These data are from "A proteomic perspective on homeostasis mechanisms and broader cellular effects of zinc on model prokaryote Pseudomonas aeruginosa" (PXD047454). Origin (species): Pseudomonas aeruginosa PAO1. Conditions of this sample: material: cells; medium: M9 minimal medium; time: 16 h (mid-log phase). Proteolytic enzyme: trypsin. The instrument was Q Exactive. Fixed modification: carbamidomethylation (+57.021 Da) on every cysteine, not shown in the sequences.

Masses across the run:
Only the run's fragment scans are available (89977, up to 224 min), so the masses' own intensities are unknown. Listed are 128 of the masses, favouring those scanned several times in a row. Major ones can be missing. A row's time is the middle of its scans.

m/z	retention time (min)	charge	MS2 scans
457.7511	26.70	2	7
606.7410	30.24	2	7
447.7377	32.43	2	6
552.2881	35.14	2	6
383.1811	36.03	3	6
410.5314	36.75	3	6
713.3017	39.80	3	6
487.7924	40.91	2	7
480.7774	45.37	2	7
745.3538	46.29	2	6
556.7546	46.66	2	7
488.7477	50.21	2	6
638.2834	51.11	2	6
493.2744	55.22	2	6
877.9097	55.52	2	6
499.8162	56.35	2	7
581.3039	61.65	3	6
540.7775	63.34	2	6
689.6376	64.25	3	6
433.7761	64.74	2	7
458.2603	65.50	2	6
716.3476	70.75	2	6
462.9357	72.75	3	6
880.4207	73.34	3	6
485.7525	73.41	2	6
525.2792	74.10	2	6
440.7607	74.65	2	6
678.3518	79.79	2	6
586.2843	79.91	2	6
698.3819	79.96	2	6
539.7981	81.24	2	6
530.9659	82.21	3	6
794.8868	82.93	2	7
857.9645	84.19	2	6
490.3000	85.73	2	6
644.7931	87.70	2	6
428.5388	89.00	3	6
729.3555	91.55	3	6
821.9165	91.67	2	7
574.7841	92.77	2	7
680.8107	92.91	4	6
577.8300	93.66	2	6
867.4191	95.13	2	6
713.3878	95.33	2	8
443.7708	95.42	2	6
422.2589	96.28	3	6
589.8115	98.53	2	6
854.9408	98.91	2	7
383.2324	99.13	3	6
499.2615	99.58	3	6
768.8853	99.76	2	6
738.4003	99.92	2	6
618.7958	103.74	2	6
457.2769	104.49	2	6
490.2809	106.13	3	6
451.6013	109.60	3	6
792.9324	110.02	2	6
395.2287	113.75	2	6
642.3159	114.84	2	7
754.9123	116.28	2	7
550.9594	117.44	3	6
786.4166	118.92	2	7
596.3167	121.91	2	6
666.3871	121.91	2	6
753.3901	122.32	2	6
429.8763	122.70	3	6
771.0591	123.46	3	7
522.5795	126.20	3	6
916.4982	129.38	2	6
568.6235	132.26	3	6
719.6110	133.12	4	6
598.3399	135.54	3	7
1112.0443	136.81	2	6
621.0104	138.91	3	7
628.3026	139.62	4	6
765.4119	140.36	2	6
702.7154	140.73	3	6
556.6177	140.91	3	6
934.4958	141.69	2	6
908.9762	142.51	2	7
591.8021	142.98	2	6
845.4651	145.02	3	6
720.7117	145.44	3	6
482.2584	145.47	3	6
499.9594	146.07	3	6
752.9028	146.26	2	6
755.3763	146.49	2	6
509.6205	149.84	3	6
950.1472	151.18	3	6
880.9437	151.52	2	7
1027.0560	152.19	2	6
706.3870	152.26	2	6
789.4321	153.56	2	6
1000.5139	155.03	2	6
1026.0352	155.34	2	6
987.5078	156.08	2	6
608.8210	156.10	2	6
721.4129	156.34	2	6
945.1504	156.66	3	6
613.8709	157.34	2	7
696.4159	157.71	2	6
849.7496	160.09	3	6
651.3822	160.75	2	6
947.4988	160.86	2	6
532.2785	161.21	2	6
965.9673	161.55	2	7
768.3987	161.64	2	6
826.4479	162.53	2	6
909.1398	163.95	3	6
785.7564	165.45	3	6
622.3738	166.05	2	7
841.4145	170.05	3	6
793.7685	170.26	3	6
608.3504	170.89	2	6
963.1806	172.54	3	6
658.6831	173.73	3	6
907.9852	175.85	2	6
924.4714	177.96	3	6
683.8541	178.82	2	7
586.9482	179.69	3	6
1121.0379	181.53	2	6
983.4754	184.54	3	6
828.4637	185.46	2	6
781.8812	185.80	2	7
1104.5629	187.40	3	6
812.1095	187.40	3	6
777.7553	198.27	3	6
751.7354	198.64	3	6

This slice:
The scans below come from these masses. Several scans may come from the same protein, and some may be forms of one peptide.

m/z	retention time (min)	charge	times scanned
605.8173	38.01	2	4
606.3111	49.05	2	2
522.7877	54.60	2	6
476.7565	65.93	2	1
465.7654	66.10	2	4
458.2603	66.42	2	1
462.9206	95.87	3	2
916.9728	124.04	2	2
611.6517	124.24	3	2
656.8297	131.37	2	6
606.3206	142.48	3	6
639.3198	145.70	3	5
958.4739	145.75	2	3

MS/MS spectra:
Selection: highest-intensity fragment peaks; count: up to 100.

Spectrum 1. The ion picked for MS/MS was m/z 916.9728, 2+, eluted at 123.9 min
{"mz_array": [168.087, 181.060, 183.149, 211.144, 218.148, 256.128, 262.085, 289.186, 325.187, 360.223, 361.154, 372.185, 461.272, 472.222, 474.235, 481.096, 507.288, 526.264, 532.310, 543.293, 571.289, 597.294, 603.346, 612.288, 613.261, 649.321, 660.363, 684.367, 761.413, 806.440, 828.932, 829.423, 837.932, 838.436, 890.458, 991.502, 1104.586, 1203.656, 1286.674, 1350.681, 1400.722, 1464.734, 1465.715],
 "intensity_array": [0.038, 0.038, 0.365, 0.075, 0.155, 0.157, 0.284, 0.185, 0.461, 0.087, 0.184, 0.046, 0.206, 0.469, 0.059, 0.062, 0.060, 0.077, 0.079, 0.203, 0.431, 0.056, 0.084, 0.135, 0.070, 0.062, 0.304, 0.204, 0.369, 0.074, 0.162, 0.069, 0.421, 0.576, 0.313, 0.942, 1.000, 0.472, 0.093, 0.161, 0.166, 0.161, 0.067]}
Shortlist:
  SAPLNM(ox)VITETGAATAAAK (prob. 0.99)
From: a variant or close relative of Glyceraldehyde-3-phosphate dehydrogenase-like protein (gap2, Q02PG5)
Assigned peaks:
y2: 218.148
y3: 289.186
y4: 360.223
y5: 461.272
y6: 532.310
y7: 603.346
y8: 660.363
y9: 761.413
y10: 890.458
y11: 991.502
y12: 1104.586
y13: 1203.656
y14: 1350.681
y15: 1464.734
y17++: 837.932
b3: 256.128
y17-H2O++: 828.932
y17-NH3++: 829.423
b6-H2O: 612.288
b6-NH3: 613.261
internal PL-CO: 183.149
internal PL: 211.144
internal NM(ox): 262.085
internal PLN: 325.187
internal NM(ox)V: 361.154
internal PLNM(ox): 472.222
internal LNM(ox)V: 474.235
internal PLNM(ox)V: 571.289
y17++ 13C: 838.436

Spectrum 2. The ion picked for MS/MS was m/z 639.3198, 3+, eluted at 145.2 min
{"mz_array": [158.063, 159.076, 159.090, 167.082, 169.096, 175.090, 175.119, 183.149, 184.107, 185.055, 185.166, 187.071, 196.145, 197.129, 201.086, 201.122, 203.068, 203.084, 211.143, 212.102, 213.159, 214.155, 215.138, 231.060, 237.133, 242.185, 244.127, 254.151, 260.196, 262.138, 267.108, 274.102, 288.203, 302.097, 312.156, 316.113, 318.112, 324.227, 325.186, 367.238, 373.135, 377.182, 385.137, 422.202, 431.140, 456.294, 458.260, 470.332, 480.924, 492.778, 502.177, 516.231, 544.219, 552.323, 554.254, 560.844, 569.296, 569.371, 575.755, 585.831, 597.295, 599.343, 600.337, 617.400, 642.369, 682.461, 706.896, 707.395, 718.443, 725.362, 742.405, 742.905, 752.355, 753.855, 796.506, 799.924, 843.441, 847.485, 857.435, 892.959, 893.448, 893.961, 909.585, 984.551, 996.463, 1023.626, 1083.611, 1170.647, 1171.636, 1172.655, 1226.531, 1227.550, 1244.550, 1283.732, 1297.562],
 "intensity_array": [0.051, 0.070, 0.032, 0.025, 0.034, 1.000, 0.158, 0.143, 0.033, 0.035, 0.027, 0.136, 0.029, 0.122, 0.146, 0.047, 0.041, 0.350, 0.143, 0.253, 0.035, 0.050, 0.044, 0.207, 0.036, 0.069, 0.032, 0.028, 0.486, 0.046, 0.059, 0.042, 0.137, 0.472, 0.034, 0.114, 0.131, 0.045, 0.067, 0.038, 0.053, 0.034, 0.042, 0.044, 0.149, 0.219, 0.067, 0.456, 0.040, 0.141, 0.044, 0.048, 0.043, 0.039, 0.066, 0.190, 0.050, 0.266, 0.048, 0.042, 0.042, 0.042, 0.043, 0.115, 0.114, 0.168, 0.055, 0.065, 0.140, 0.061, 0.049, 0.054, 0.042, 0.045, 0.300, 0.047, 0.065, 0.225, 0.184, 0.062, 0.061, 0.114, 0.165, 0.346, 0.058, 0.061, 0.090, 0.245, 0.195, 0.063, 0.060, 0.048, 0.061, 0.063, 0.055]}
Shortlist:
  MADDAELSVHETFPILK (prob. 0.99)
From: Glyceraldehyde-3-phosphate dehydrogenase-like protein (gap2, Q02PG5)
Assigned peaks:
y2: 260.196
y4: 470.332
y5: 617.400
y6: 718.443
y7: 847.485
y8: 984.551
y8++: 492.778
y9: 1083.611
y10: 1170.647
y10++: 585.831
y11: 1283.732
y11++: 642.369
y12++: 706.896
y13++: 742.405
y14++: 799.924
y15++: 857.435
y16++: 892.959
b2: 203.084
b3: 318.112
y2-H2O: 242.185
a2: 175.090
internal AD-CO: 159.076
internal PI-CO: 183.149
internal AD: 187.071
internal AE: 201.086
internal LS: 201.122
internal PI: 211.143
internal DD: 231.060
internal VH: 237.133
internal HE: 267.108
internal ADD: 302.097
internal DAE: 316.113
internal PIL: 324.227
internal ADDA: 373.135
internal DDAE: 431.140
y12++ 13C: 707.395
y13++ 13C: 742.905

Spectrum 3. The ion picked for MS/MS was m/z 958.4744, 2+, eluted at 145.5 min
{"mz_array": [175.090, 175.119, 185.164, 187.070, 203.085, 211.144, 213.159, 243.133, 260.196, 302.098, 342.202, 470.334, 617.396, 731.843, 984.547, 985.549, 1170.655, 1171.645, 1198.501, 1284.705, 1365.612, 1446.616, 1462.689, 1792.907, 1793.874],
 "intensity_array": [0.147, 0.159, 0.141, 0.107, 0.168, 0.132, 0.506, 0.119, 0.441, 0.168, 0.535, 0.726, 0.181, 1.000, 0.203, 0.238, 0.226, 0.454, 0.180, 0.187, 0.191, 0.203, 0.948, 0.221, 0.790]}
Same neutral mass as scan 2, in a different charge state and at about the same time. The peaks in common include scan 2's b2, y2, y4, y5, y8 and y10.
Shortlist:
  MADDAELSVHETFPILK (prob. 0.90)
From: Glyceraldehyde-3-phosphate dehydrogenase-like protein (gap2, Q02PG5)
Assigned peaks:
y2: 260.196
y4: 470.334
y5: 617.396
y8: 984.547
y10: 1170.655
b2: 203.085
b11: 1198.501
b13: 1446.616
a2: 175.090
internal ADD: 302.098
y8 13C: 985.549

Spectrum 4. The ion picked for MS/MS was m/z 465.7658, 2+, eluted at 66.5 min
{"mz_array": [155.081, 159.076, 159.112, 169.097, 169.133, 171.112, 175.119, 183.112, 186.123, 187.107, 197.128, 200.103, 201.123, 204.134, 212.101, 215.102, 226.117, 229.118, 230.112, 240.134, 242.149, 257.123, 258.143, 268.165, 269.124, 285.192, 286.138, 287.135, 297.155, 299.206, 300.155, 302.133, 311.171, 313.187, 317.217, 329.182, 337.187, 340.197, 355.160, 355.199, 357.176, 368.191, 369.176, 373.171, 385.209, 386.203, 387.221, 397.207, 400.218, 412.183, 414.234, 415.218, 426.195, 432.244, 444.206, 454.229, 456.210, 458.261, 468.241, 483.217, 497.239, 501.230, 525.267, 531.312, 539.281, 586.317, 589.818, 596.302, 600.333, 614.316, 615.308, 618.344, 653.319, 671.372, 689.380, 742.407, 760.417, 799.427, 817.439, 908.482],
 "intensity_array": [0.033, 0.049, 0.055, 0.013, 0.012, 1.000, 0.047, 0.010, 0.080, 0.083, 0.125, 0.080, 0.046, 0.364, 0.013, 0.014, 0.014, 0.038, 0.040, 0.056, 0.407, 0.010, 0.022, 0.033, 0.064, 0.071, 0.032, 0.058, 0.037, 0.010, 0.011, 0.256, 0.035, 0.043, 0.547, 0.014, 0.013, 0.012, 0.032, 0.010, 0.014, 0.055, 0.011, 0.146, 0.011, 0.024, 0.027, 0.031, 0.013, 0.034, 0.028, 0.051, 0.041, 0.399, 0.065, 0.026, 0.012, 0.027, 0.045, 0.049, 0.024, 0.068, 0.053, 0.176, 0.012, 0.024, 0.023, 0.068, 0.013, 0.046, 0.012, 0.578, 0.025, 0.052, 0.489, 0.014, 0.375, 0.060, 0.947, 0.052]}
Shortlist:
  LGAASVDLGK (prob. 0.99)
From: Glyceraldehyde-3-phosphate dehydrogenase-like protein (gap2, Q02PG5)
Assigned peaks:
y2: 204.134
y3: 317.217
y4: 432.244
y5: 531.312
y6: 618.344
y7: 689.380
y8: 760.417
y9: 817.439
b2: 171.112
b3: 242.149
b4: 313.187
b5: 400.218
b7: 614.316
y2-H2O: 186.123
y2-NH3: 187.107
y3-H2O: 299.206
y4-H2O: 414.234
y4-NH3: 415.218
y6-H2O: 600.333
y7-H2O: 671.372
y8-H2O: 742.407
y9-H2O: 799.427
b7-H2O: 596.302
a4: 285.192
a7: 586.317
internal AS: 159.076
internal GAA: 200.103
internal DL-CO: 201.123
internal AAS-H2O: 212.101
internal VD: 215.102
internal DL: 229.118
internal AAS: 230.112
internal ASV-H2O: 240.134
internal ASV: 258.143
internal DLG: 286.138
internal GAAS: 287.135
internal SVD: 302.133
internal AASV: 329.182
internal ASVD: 373.171
internal VDLG: 385.209

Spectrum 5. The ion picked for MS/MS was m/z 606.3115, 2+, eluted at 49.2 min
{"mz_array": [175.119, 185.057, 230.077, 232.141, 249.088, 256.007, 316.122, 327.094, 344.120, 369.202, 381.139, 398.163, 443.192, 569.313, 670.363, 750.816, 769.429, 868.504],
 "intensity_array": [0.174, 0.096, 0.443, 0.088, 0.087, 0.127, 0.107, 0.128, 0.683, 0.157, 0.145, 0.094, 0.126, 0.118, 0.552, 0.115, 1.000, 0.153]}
Shortlist:
  N(deam)NNVVTSIHGR (prob. 0.65)
  NN(deam)NVVTSIHGR (prob. 0.30)
Positional isomers that this scan does not fully resolve.
From: Glyceraldehyde-3-phosphate dehydrogenase-like protein (gap2, Q02PG5)
Assigned peaks, taking the likeliest candidate:
y1: 175.119
y2: 232.141
y3: 369.202
y5: 569.313
y6: 670.363
y7: 769.429
y8: 868.504
b2: 230.077
b3: 344.120
b4: 443.192
b3-NH3: 327.094
a3: 316.122

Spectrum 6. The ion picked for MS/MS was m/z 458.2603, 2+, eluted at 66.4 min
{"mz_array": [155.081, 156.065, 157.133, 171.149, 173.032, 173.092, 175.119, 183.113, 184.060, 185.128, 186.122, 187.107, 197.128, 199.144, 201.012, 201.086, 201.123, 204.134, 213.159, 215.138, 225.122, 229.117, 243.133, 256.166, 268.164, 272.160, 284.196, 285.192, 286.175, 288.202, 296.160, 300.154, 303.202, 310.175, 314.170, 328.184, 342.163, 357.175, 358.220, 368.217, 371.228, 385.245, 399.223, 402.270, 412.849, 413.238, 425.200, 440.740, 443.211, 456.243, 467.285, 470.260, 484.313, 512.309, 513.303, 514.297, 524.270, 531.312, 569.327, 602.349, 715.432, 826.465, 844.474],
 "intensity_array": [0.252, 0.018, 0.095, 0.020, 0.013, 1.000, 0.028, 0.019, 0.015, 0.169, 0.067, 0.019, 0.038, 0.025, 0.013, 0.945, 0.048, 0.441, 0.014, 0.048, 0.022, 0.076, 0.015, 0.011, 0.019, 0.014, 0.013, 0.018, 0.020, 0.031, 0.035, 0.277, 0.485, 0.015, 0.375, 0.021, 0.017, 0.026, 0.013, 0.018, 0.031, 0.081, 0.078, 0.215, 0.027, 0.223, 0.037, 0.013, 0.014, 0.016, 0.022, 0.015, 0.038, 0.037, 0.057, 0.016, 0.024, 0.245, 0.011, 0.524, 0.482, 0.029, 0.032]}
Shortlist:
  AELAEVVGK (prob. 0.99)
From: a variant or close relative of Glyceraldehyde-3-phosphate dehydrogenase-like protein (gap2, Q02PG5)
Assigned peaks:
y2: 204.134
y3: 303.202
y4: 402.270
y5: 531.312
y6: 602.349
y7: 715.432
y7++: 358.220
y8: 844.474
b2: 201.086
b3: 314.170
y2-H2O: 186.122
y2-NH3: 187.107
y3-H2O: 285.192
y4-NH3: 385.245
y5-H2O: 513.303
y8-H2O: 826.465
b3-H2O: 296.160
a2: 173.092
a3: 286.175
internal LA-CO: 157.133
internal VV-CO: 171.149
internal LA: 185.128
internal VV: 199.144
internal EV-CO: 201.123
internal EL-CO: 215.138
internal EL-H2O: 225.122
internal EV: 229.117
internal EL: 243.133
internal VVG: 256.166
internal AEV: 300.154
internal EVV-H2O: 310.175
internal EVV: 328.184
internal AEVV: 399.223
internal LAEV: 413.238
internal ELAE: 443.211

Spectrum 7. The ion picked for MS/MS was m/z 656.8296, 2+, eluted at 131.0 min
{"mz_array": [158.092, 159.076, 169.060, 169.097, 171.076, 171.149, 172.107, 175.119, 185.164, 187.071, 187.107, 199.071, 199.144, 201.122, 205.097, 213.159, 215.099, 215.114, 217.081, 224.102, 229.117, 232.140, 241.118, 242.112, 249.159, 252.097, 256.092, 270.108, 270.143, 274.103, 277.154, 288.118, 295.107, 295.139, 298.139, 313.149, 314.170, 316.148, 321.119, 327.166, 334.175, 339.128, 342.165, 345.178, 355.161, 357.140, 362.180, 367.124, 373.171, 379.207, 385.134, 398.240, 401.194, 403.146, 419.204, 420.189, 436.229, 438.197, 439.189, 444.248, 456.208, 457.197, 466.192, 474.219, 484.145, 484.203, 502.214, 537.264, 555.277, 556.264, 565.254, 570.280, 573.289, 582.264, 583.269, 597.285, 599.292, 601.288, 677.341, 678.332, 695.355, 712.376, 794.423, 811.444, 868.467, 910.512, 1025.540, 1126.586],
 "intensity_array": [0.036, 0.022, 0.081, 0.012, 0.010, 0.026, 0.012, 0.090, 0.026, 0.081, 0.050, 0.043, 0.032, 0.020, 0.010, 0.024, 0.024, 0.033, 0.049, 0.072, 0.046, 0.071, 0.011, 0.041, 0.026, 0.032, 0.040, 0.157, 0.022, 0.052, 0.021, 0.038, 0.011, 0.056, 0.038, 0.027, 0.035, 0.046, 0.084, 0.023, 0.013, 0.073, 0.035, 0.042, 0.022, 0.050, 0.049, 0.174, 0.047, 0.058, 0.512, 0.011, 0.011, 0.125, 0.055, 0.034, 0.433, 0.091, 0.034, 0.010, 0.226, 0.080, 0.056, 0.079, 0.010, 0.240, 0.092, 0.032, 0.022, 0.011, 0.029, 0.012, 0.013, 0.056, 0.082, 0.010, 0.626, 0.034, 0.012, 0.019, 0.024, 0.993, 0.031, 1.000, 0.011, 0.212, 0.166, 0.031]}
Shortlist:
  EGTDVVLYGFGR (prob. 0.99)
From: Glyceraldehyde-3-phosphate dehydrogenase-like protein (gap2, Q02PG5)
Assigned peaks:
y1: 175.119
y2: 232.140
y3: 379.207
y4: 436.229
y5: 599.292
y6: 712.376
y7: 811.444
y8: 910.512
y9: 1025.540
y10: 1126.586
b2: 187.071
b3: 288.118
b4: 403.146
b5: 502.214
b6: 601.288
y1-NH3: 158.092
y2-NH3: 215.114
y3-NH3: 362.180
y4-NH3: 419.204
y5-NH3: 582.264
y6-NH3: 695.355
y7-NH3: 794.423
b2-H2O: 169.060
b3-H2O: 270.108
b4-H2O: 385.134
b5-H2O: 484.203
b6-H2O: 583.269
a2: 159.076
a5: 474.219
a6: 573.289
internal VV-CO: 171.149
internal VL-CO: 185.164
internal TD-H2O: 199.071
internal VV: 199.144
internal GF: 205.097
internal VL: 213.159
internal TD: 217.081
internal LY-CO: 249.159
internal GTD-H2O: 256.092
internal GTD: 274.103
internal LY: 277.154
internal TDV-H2O: 298.139
internal DVV: 314.170
internal TDV: 316.148
internal LYG: 334.175
internal GTDV: 373.171

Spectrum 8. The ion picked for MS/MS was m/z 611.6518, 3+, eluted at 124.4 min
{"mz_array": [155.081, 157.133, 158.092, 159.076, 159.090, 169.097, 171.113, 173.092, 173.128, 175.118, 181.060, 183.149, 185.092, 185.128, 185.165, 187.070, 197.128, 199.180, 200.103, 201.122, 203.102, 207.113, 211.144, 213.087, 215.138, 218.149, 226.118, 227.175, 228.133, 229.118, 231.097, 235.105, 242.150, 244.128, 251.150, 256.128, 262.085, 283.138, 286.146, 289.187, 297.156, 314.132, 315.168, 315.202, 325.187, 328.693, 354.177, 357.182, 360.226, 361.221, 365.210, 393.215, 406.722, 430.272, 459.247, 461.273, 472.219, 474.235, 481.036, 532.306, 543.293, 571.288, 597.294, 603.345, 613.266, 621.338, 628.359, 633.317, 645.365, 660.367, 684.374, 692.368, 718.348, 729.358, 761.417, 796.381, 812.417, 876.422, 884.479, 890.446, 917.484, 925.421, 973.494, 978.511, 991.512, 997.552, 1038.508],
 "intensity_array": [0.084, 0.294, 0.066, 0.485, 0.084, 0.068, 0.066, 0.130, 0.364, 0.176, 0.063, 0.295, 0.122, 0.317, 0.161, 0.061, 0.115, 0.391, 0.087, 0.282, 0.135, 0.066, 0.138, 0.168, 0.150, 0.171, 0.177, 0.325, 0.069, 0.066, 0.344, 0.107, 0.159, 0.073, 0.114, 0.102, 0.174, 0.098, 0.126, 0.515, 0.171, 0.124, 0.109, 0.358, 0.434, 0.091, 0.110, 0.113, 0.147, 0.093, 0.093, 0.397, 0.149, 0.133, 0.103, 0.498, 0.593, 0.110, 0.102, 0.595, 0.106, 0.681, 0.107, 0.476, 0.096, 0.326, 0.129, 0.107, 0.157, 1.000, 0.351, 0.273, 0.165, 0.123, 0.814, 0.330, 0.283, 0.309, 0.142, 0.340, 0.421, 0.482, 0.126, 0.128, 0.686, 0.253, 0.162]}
Same neutral mass as scan 1, at another charge and at about the same time. The peaks in common include scan 1's y4, y5, y6, y7, y8, y9, y10 and y11.
Shortlist:
  SAPLNM(ox)VITETGAATAAAK (prob. 0.99)
From: a variant or close relative of Glyceraldehyde-3-phosphate dehydrogenase-like protein (gap2, Q02PG5)
Assigned peaks:
y2: 218.149
y3: 289.187
y4: 360.226
y5: 461.273
y6: 532.306
y7: 603.345
y8: 660.367
y9: 761.417
y10: 890.446
y11: 991.512
b2: 159.076
b3: 256.128
b7: 729.358
y2-NH3: 201.122
y11-H2O: 973.494
b6-NH3: 613.266
a3: 228.133
internal GAA: 200.103
internal AAT-H2O: 226.118
internal AAT: 244.128
internal AATA: 315.168
internal PLN: 325.187
internal PLNM(ox): 472.219
internal LNM(ox)V: 474.235
internal PLNM(ox)V: 571.288
internal PLNM(ox)VI: 684.374

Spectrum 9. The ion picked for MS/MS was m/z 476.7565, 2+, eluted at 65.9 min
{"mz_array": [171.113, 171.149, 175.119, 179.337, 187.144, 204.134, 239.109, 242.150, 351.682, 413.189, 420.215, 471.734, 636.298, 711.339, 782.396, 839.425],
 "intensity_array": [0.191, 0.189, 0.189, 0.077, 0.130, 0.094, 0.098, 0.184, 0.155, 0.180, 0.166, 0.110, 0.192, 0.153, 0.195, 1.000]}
Against scan 4, the neutral mass is about 21.98 Da heavier. The peaks in common include that scan's b2, b3 and y2. Shifted by that mass: scan 4's b7 to 636.298, y8 to 782.396, y9 to 839.425.
Shortlist:
  LGAASVDLGK plus a sodium ion in place of a proton (+21.982 Da), site not determined (prob. 0.90)
From: Glyceraldehyde-3-phosphate dehydrogenase-like protein (gap2, Q02PG5)
Assigned peaks:
y2: 204.134
y8: 782.396
y9: 839.425
y9++: 420.215
b2: 171.113
b3: 242.150
b7: 636.298

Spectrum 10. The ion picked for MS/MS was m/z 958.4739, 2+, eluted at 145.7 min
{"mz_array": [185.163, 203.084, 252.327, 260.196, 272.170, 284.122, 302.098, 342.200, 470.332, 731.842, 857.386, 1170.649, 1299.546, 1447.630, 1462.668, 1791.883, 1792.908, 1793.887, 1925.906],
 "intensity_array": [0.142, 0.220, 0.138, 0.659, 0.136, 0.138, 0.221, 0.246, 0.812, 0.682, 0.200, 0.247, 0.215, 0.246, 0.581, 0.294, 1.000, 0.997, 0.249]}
Same precursor as scan 3 and at about the same time. The peaks in common include that scan's b2, y2, y4 and y10.
Shortlist:
  MADDAELSVHETFPILK (prob. 0.90)
From: Glyceraldehyde-3-phosphate dehydrogenase-like protein (gap2, Q02PG5)
Assigned peaks:
y2: 260.196
y4: 470.332
y10: 1170.649
b2: 203.084
b12: 1299.546
internal ADD: 302.098

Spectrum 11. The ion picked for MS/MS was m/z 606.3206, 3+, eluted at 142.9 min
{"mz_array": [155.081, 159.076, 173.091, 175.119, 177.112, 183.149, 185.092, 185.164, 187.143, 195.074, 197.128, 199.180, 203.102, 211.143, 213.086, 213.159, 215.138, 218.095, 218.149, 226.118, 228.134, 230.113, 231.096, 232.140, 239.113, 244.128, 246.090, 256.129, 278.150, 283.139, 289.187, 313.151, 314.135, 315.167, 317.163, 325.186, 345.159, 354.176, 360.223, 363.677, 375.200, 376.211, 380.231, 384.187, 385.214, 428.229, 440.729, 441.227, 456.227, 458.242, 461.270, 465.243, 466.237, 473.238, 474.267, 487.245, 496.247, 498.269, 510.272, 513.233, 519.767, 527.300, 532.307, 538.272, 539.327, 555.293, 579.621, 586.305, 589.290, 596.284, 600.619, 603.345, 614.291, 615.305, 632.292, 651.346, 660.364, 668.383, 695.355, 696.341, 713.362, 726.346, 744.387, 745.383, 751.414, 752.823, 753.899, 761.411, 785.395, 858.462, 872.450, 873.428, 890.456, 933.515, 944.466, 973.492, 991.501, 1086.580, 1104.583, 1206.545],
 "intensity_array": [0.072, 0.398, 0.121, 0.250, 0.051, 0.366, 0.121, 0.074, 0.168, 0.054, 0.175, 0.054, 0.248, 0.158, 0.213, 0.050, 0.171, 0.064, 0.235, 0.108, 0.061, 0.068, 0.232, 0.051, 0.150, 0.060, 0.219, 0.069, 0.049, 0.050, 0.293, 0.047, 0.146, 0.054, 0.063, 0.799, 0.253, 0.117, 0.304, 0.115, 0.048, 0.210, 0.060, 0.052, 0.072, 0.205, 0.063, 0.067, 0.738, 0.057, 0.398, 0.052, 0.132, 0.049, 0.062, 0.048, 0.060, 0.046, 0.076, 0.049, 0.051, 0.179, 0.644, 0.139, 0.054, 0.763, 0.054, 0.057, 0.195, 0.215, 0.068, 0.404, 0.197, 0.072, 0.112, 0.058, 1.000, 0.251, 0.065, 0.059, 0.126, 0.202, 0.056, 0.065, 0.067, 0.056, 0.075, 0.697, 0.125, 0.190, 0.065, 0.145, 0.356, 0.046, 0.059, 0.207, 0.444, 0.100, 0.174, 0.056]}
Against scan 1, the neutral mass is about 15.99 Da lighter. Shared peaks include that scan's y5, y6, y7, y8, y9, y10, y11 and y12.
Shortlist:
  SAPLNMVITETGAATAAAK (prob. 0.99)
From: a variant or close relative of Glyceraldehyde-3-phosphate dehydrogenase-like protein (gap2, Q02PG5)
Assigned peaks:
y2: 218.149
y3: 289.187
y4: 360.223
y5: 461.270
y6: 532.307
y7: 603.345
y8: 660.364
y9: 761.411
y10: 890.456
y11: 991.501
y12: 1104.583
b2: 159.076
b3: 256.129
b6: 614.291
b7: 713.362
y9-NH3: 744.387
y10-H2O: 872.450
y10-NH3: 873.428
y11-H2O: 973.492
y11-H2O++: 487.245
y12-H2O: 1086.580
b5-H2O: 465.243
b6-H2O: 596.284
b7-H2O: 695.355
b7-NH3: 696.341
a3: 228.134
internal AT-H2O: 155.081
internal AT: 173.091
internal PL-CO: 183.149
internal VI-CO: 185.164
internal IT-CO: 187.143
internal IT-H2O: 197.128
internal TE-CO: 203.102
internal PL: 211.143
internal TE-H2O: 213.086
internal VI: 213.159
internal IT: 215.138
internal NM-CO: 218.095
internal AAT-H2O: 226.118
internal TGA: 230.113
internal TE: 231.096
internal AAT: 244.128
internal NM: 246.090
internal AATA: 315.167
internal PLN: 325.186
internal NMV: 345.159
internal PLNM: 456.227
internal LNMV: 458.242
internal PLNMV: 555.293

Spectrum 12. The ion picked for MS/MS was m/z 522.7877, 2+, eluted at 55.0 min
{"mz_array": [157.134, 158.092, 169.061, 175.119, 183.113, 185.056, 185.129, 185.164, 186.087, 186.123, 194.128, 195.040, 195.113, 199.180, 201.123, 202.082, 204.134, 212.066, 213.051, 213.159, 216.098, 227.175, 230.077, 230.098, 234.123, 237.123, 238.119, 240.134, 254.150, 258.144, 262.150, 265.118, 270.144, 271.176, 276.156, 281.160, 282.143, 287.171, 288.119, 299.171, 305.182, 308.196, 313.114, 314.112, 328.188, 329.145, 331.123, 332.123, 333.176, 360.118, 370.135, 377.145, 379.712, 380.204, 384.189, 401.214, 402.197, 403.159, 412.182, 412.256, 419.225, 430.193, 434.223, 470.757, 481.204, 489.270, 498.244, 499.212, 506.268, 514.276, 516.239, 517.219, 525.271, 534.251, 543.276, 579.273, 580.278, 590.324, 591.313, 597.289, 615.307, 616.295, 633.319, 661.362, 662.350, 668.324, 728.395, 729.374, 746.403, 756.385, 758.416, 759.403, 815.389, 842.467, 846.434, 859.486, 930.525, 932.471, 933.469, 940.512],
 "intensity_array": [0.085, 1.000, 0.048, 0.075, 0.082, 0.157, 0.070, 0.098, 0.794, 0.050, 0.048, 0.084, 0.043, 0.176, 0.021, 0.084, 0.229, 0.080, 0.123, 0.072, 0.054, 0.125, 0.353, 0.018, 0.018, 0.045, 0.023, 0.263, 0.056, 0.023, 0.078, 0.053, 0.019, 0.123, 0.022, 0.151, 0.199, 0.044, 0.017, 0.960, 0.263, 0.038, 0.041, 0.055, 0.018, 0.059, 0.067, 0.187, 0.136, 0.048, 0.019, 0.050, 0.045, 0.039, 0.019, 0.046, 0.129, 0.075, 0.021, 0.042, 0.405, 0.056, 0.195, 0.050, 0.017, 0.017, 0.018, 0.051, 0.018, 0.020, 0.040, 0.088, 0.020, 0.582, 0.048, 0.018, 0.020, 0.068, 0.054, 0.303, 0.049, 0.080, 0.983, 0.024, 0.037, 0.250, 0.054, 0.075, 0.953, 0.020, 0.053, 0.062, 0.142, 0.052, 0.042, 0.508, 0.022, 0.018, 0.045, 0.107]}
Shortlist:
  NALLVDNTGK (prob. 0.99)
From: Glyceraldehyde-3-phosphate dehydrogenase-like protein (gap2, Q02PG5)
Assigned peaks:
y2: 204.134
y3: 305.182
y4: 419.225
y5: 534.251
y6: 633.319
y7: 746.403
y8: 859.486
y9: 930.525
b2: 186.087
b3: 299.171
b4: 412.256
y2-H2O: 186.123
y3-H2O: 287.171
y4-H2O: 401.214
y4-NH3: 402.197
y5-H2O: 516.239
y6-H2O: 615.307
y6-NH3: 616.295
y7-H2O: 728.395
y7-NH3: 729.374
y8-NH3: 842.467
b2-NH3: 169.061
b3-H2O: 281.160
b3-NH3: 282.143
a2: 158.092
a3: 271.176
p-NH3++: 514.276
internal AL-CO: 157.134
internal AL: 185.129
internal LV-CO: 185.164
internal LL-CO: 199.180
internal LV: 213.159
internal NT: 216.098
internal LL: 227.175
internal DNT-H2O: 313.114
internal LVD: 328.188
internal VDN: 329.145
internal DNT: 331.123
internal VDNT: 430.193
Likely co-fragmented peptide: DNFAYTGEK (2+, m/z 522.74): b2 230.077, y2 276.156, y3 333.176, b3 377.145, y4 434.223, y5 597.289, y6 668.324, y7 815.389

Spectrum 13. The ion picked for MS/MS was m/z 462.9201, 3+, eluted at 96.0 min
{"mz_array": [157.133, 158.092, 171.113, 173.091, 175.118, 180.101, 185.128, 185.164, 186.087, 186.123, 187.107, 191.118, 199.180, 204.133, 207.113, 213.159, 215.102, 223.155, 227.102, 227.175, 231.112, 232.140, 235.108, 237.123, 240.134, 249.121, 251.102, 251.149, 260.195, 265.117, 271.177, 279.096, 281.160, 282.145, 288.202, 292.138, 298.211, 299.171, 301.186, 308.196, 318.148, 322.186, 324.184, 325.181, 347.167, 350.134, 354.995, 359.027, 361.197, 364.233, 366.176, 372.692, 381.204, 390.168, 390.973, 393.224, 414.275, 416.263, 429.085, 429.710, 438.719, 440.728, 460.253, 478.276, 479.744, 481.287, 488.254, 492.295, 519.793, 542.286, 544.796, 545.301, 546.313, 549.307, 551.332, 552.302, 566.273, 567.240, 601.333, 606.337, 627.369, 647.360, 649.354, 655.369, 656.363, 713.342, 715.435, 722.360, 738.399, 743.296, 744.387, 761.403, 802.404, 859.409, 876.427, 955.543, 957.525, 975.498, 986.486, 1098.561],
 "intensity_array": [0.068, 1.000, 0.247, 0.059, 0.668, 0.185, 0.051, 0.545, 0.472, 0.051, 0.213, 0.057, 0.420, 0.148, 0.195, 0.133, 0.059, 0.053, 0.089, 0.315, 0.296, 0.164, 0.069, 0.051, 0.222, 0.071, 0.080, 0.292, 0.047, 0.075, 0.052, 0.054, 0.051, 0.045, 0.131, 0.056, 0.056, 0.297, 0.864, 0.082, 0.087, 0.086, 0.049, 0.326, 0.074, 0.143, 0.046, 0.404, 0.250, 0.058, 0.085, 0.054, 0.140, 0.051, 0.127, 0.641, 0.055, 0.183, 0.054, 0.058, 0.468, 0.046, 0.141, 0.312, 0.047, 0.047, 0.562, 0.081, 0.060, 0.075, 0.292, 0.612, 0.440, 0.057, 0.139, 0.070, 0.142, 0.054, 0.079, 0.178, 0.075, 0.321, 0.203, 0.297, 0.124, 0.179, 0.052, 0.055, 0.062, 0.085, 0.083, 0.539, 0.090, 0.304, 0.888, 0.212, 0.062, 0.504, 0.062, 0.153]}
Relative to scan 12, the neutral mass is about 342.18 Da heavier. Shared peaks include scan 12's b2 and b3. Shifted by that mass: that scan's y2 to 546.313 (y4 here), y3 to 647.360 (y5 here), y4 to 761.403 (y6 here), y5 to 876.427 (y7 here), y6 to 975.498 (y8 here).
Shortlist:
  NALLVDNTGKWR (prob. 0.99)
From: Glyceraldehyde-3-phosphate dehydrogenase-like protein (gap2, Q02PG5)
Assigned peaks:
y1: 175.118
y2: 361.197
y4: 546.313
y5: 647.360
y5++: 324.184
y6: 761.403
y6++: 381.204
y7: 876.427
y7++: 438.719
y8: 975.498
y8++: 488.254
y9++: 544.796
y10++: 601.333
b2: 186.087
b3: 299.171
y6-NH3++: 372.692
y7-NH3: 859.409
y7-H2O++: 429.710
y8-NH3++: 479.744
b3-H2O: 281.160
b3-NH3: 282.145
a2: 158.092
a3: 271.177
internal ALL: 298.211
Likely co-fragmented peptide: AYDVESDGGVAFR (3+, m/z 462.55): b2 235.108, y2 322.186, b3 350.134, y3 393.224, y4 492.295, y6 606.337

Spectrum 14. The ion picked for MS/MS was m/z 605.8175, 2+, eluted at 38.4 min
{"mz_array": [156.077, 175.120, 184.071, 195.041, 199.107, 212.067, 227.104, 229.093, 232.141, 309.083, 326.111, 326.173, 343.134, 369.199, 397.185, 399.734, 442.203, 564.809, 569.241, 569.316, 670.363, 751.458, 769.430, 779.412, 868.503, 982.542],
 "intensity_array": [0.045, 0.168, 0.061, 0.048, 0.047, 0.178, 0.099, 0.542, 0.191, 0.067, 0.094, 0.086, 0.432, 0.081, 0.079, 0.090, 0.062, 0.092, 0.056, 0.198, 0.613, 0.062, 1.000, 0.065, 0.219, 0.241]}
Shortlist:
  NNNVVTSIHGR (prob. 0.99)
From: Glyceraldehyde-3-phosphate dehydrogenase-like protein (gap2, Q02PG5)
Assigned peaks:
y1: 175.120
y2: 232.141
y3: 369.199
y5: 569.316
y6: 670.363
y7: 769.430
y8: 868.503
y9: 982.542
b2: 229.093
b3: 343.134
b4: 442.203
b2-NH3: 212.067
b3-NH3: 326.111

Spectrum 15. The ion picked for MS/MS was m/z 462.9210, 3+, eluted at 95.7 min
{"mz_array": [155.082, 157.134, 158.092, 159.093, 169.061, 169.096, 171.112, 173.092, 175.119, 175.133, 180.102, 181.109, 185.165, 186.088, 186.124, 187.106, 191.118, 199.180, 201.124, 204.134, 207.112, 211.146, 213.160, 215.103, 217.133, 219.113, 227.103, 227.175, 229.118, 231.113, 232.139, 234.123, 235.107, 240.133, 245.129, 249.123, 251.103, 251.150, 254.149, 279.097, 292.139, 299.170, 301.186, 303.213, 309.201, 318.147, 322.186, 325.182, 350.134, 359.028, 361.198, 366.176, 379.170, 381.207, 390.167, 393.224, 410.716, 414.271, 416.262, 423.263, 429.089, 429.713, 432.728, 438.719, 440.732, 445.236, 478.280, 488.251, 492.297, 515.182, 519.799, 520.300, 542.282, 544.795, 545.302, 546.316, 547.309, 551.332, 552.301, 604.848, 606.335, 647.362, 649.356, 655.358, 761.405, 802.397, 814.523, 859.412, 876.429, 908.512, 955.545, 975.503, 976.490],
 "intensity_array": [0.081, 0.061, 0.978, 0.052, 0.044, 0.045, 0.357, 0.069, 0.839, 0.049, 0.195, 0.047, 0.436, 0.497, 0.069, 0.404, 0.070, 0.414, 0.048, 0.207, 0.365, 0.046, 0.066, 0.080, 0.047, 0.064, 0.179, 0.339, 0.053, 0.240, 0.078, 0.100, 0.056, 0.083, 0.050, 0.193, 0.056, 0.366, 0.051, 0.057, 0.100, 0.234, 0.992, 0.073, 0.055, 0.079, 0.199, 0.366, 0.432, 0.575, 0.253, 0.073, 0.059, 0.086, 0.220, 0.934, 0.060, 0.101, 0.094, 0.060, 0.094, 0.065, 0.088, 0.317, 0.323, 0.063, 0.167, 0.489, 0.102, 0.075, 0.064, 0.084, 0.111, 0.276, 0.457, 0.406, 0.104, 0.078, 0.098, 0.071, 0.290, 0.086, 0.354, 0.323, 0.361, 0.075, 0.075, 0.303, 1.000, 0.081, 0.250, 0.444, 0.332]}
Same precursor as scan 13 and at about the same time. Recurring here: scan 13's y5, y6, y6++, y7, y7++, y8, y8++ and y9++.
Shortlist:
  NALLVDNTGKWR (prob. 0.99)
From: Glyceraldehyde-3-phosphate dehydrogenase-like protein (gap2, Q02PG5)
Assigned peaks:
y1: 175.119
y2: 361.198
y4: 546.316
y5: 647.362
y6: 761.405
y6++: 381.207
y7: 876.429
y7++: 438.719
y8: 975.503
y8++: 488.251
y9++: 544.795
b2: 186.088
b3: 299.170
y7-NH3: 859.412
y7-H2O++: 429.713
b2-NH3: 169.061
a2: 158.092
immonium W: 159.093
Likely co-fragmented peptide: IGIM(ox)PGHIHLPGK (3+, m/z 462.60): b2 171.112, y2 204.134, y3 301.186, y4 414.271, y5 551.332, y9 955.545

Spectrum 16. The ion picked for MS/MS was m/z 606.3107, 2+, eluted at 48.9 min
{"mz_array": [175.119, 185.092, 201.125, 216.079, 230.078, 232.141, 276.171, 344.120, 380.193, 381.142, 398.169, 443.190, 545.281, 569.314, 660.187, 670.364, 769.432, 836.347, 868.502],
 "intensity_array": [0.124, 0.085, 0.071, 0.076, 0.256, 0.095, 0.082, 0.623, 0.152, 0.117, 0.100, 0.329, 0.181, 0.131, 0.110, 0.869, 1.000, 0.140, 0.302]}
Compared with scan 14, the neutral mass is about 0.99 Da heavier. Recurring here: scan 14's y1, y2, y5, y6, y7 and y8. Shifted by that mass: scan 14's b2 to 230.078, b3 to 344.120, b4 to 443.190.
Shortlist:
  N(deam)NNVVTSIHGR (prob. 0.70)
  NN(deam)NVVTSIHGR (prob. 0.25)
Positional isomers that this scan does not fully resolve.
From: Glyceraldehyde-3-phosphate dehydrogenase-like protein (gap2, Q02PG5)
Assigned peaks, taking the likeliest candidate:
y1: 175.119
y2: 232.141
y5: 569.314
y6: 670.364
y7: 769.432
y8: 868.502
b2: 230.078
b3: 344.120
b4: 443.190
internal VT: 201.125

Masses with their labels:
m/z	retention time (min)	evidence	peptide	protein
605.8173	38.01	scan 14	NNNVVTSIHGR	gap2
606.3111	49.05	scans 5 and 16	N(deam)NNVVTSIHGR (site uncertain)	gap2
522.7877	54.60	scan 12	NALLVDNTGK	gap2
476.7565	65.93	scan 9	LGAASVDLGK + a sodium ion in place of a proton (+21.982 Da) (site open)	gap2
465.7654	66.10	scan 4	LGAASVDLGK	gap2
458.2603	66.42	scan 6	AELAEVVGK	a variant or close relative of gap2
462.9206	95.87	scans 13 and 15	NALLVDNTGKWR	gap2
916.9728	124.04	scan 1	SAPLNM(ox)VITETGAATAAAK	a variant or close relative of gap2
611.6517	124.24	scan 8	SAPLNM(ox)VITETGAATAAAK	a variant or close relative of gap2
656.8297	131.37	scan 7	EGTDVVLYGFGR	gap2
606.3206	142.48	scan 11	SAPLNMVITETGAATAAAK	a variant or close relative of gap2
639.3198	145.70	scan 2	MADDAELSVHETFPILK	gap2
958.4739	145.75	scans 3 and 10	MADDAELSVHETFPILK	gap2

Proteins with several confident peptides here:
- Scans 1, 2, 3, 4, 5, 6, 7, 8, 9, 10, 11, 12, 13, 14, 15 and 16: 8 peptides of Glyceraldehyde-3-phosphate dehydrogenase-like protein (gap2, Q02PG5) or of its close relatives.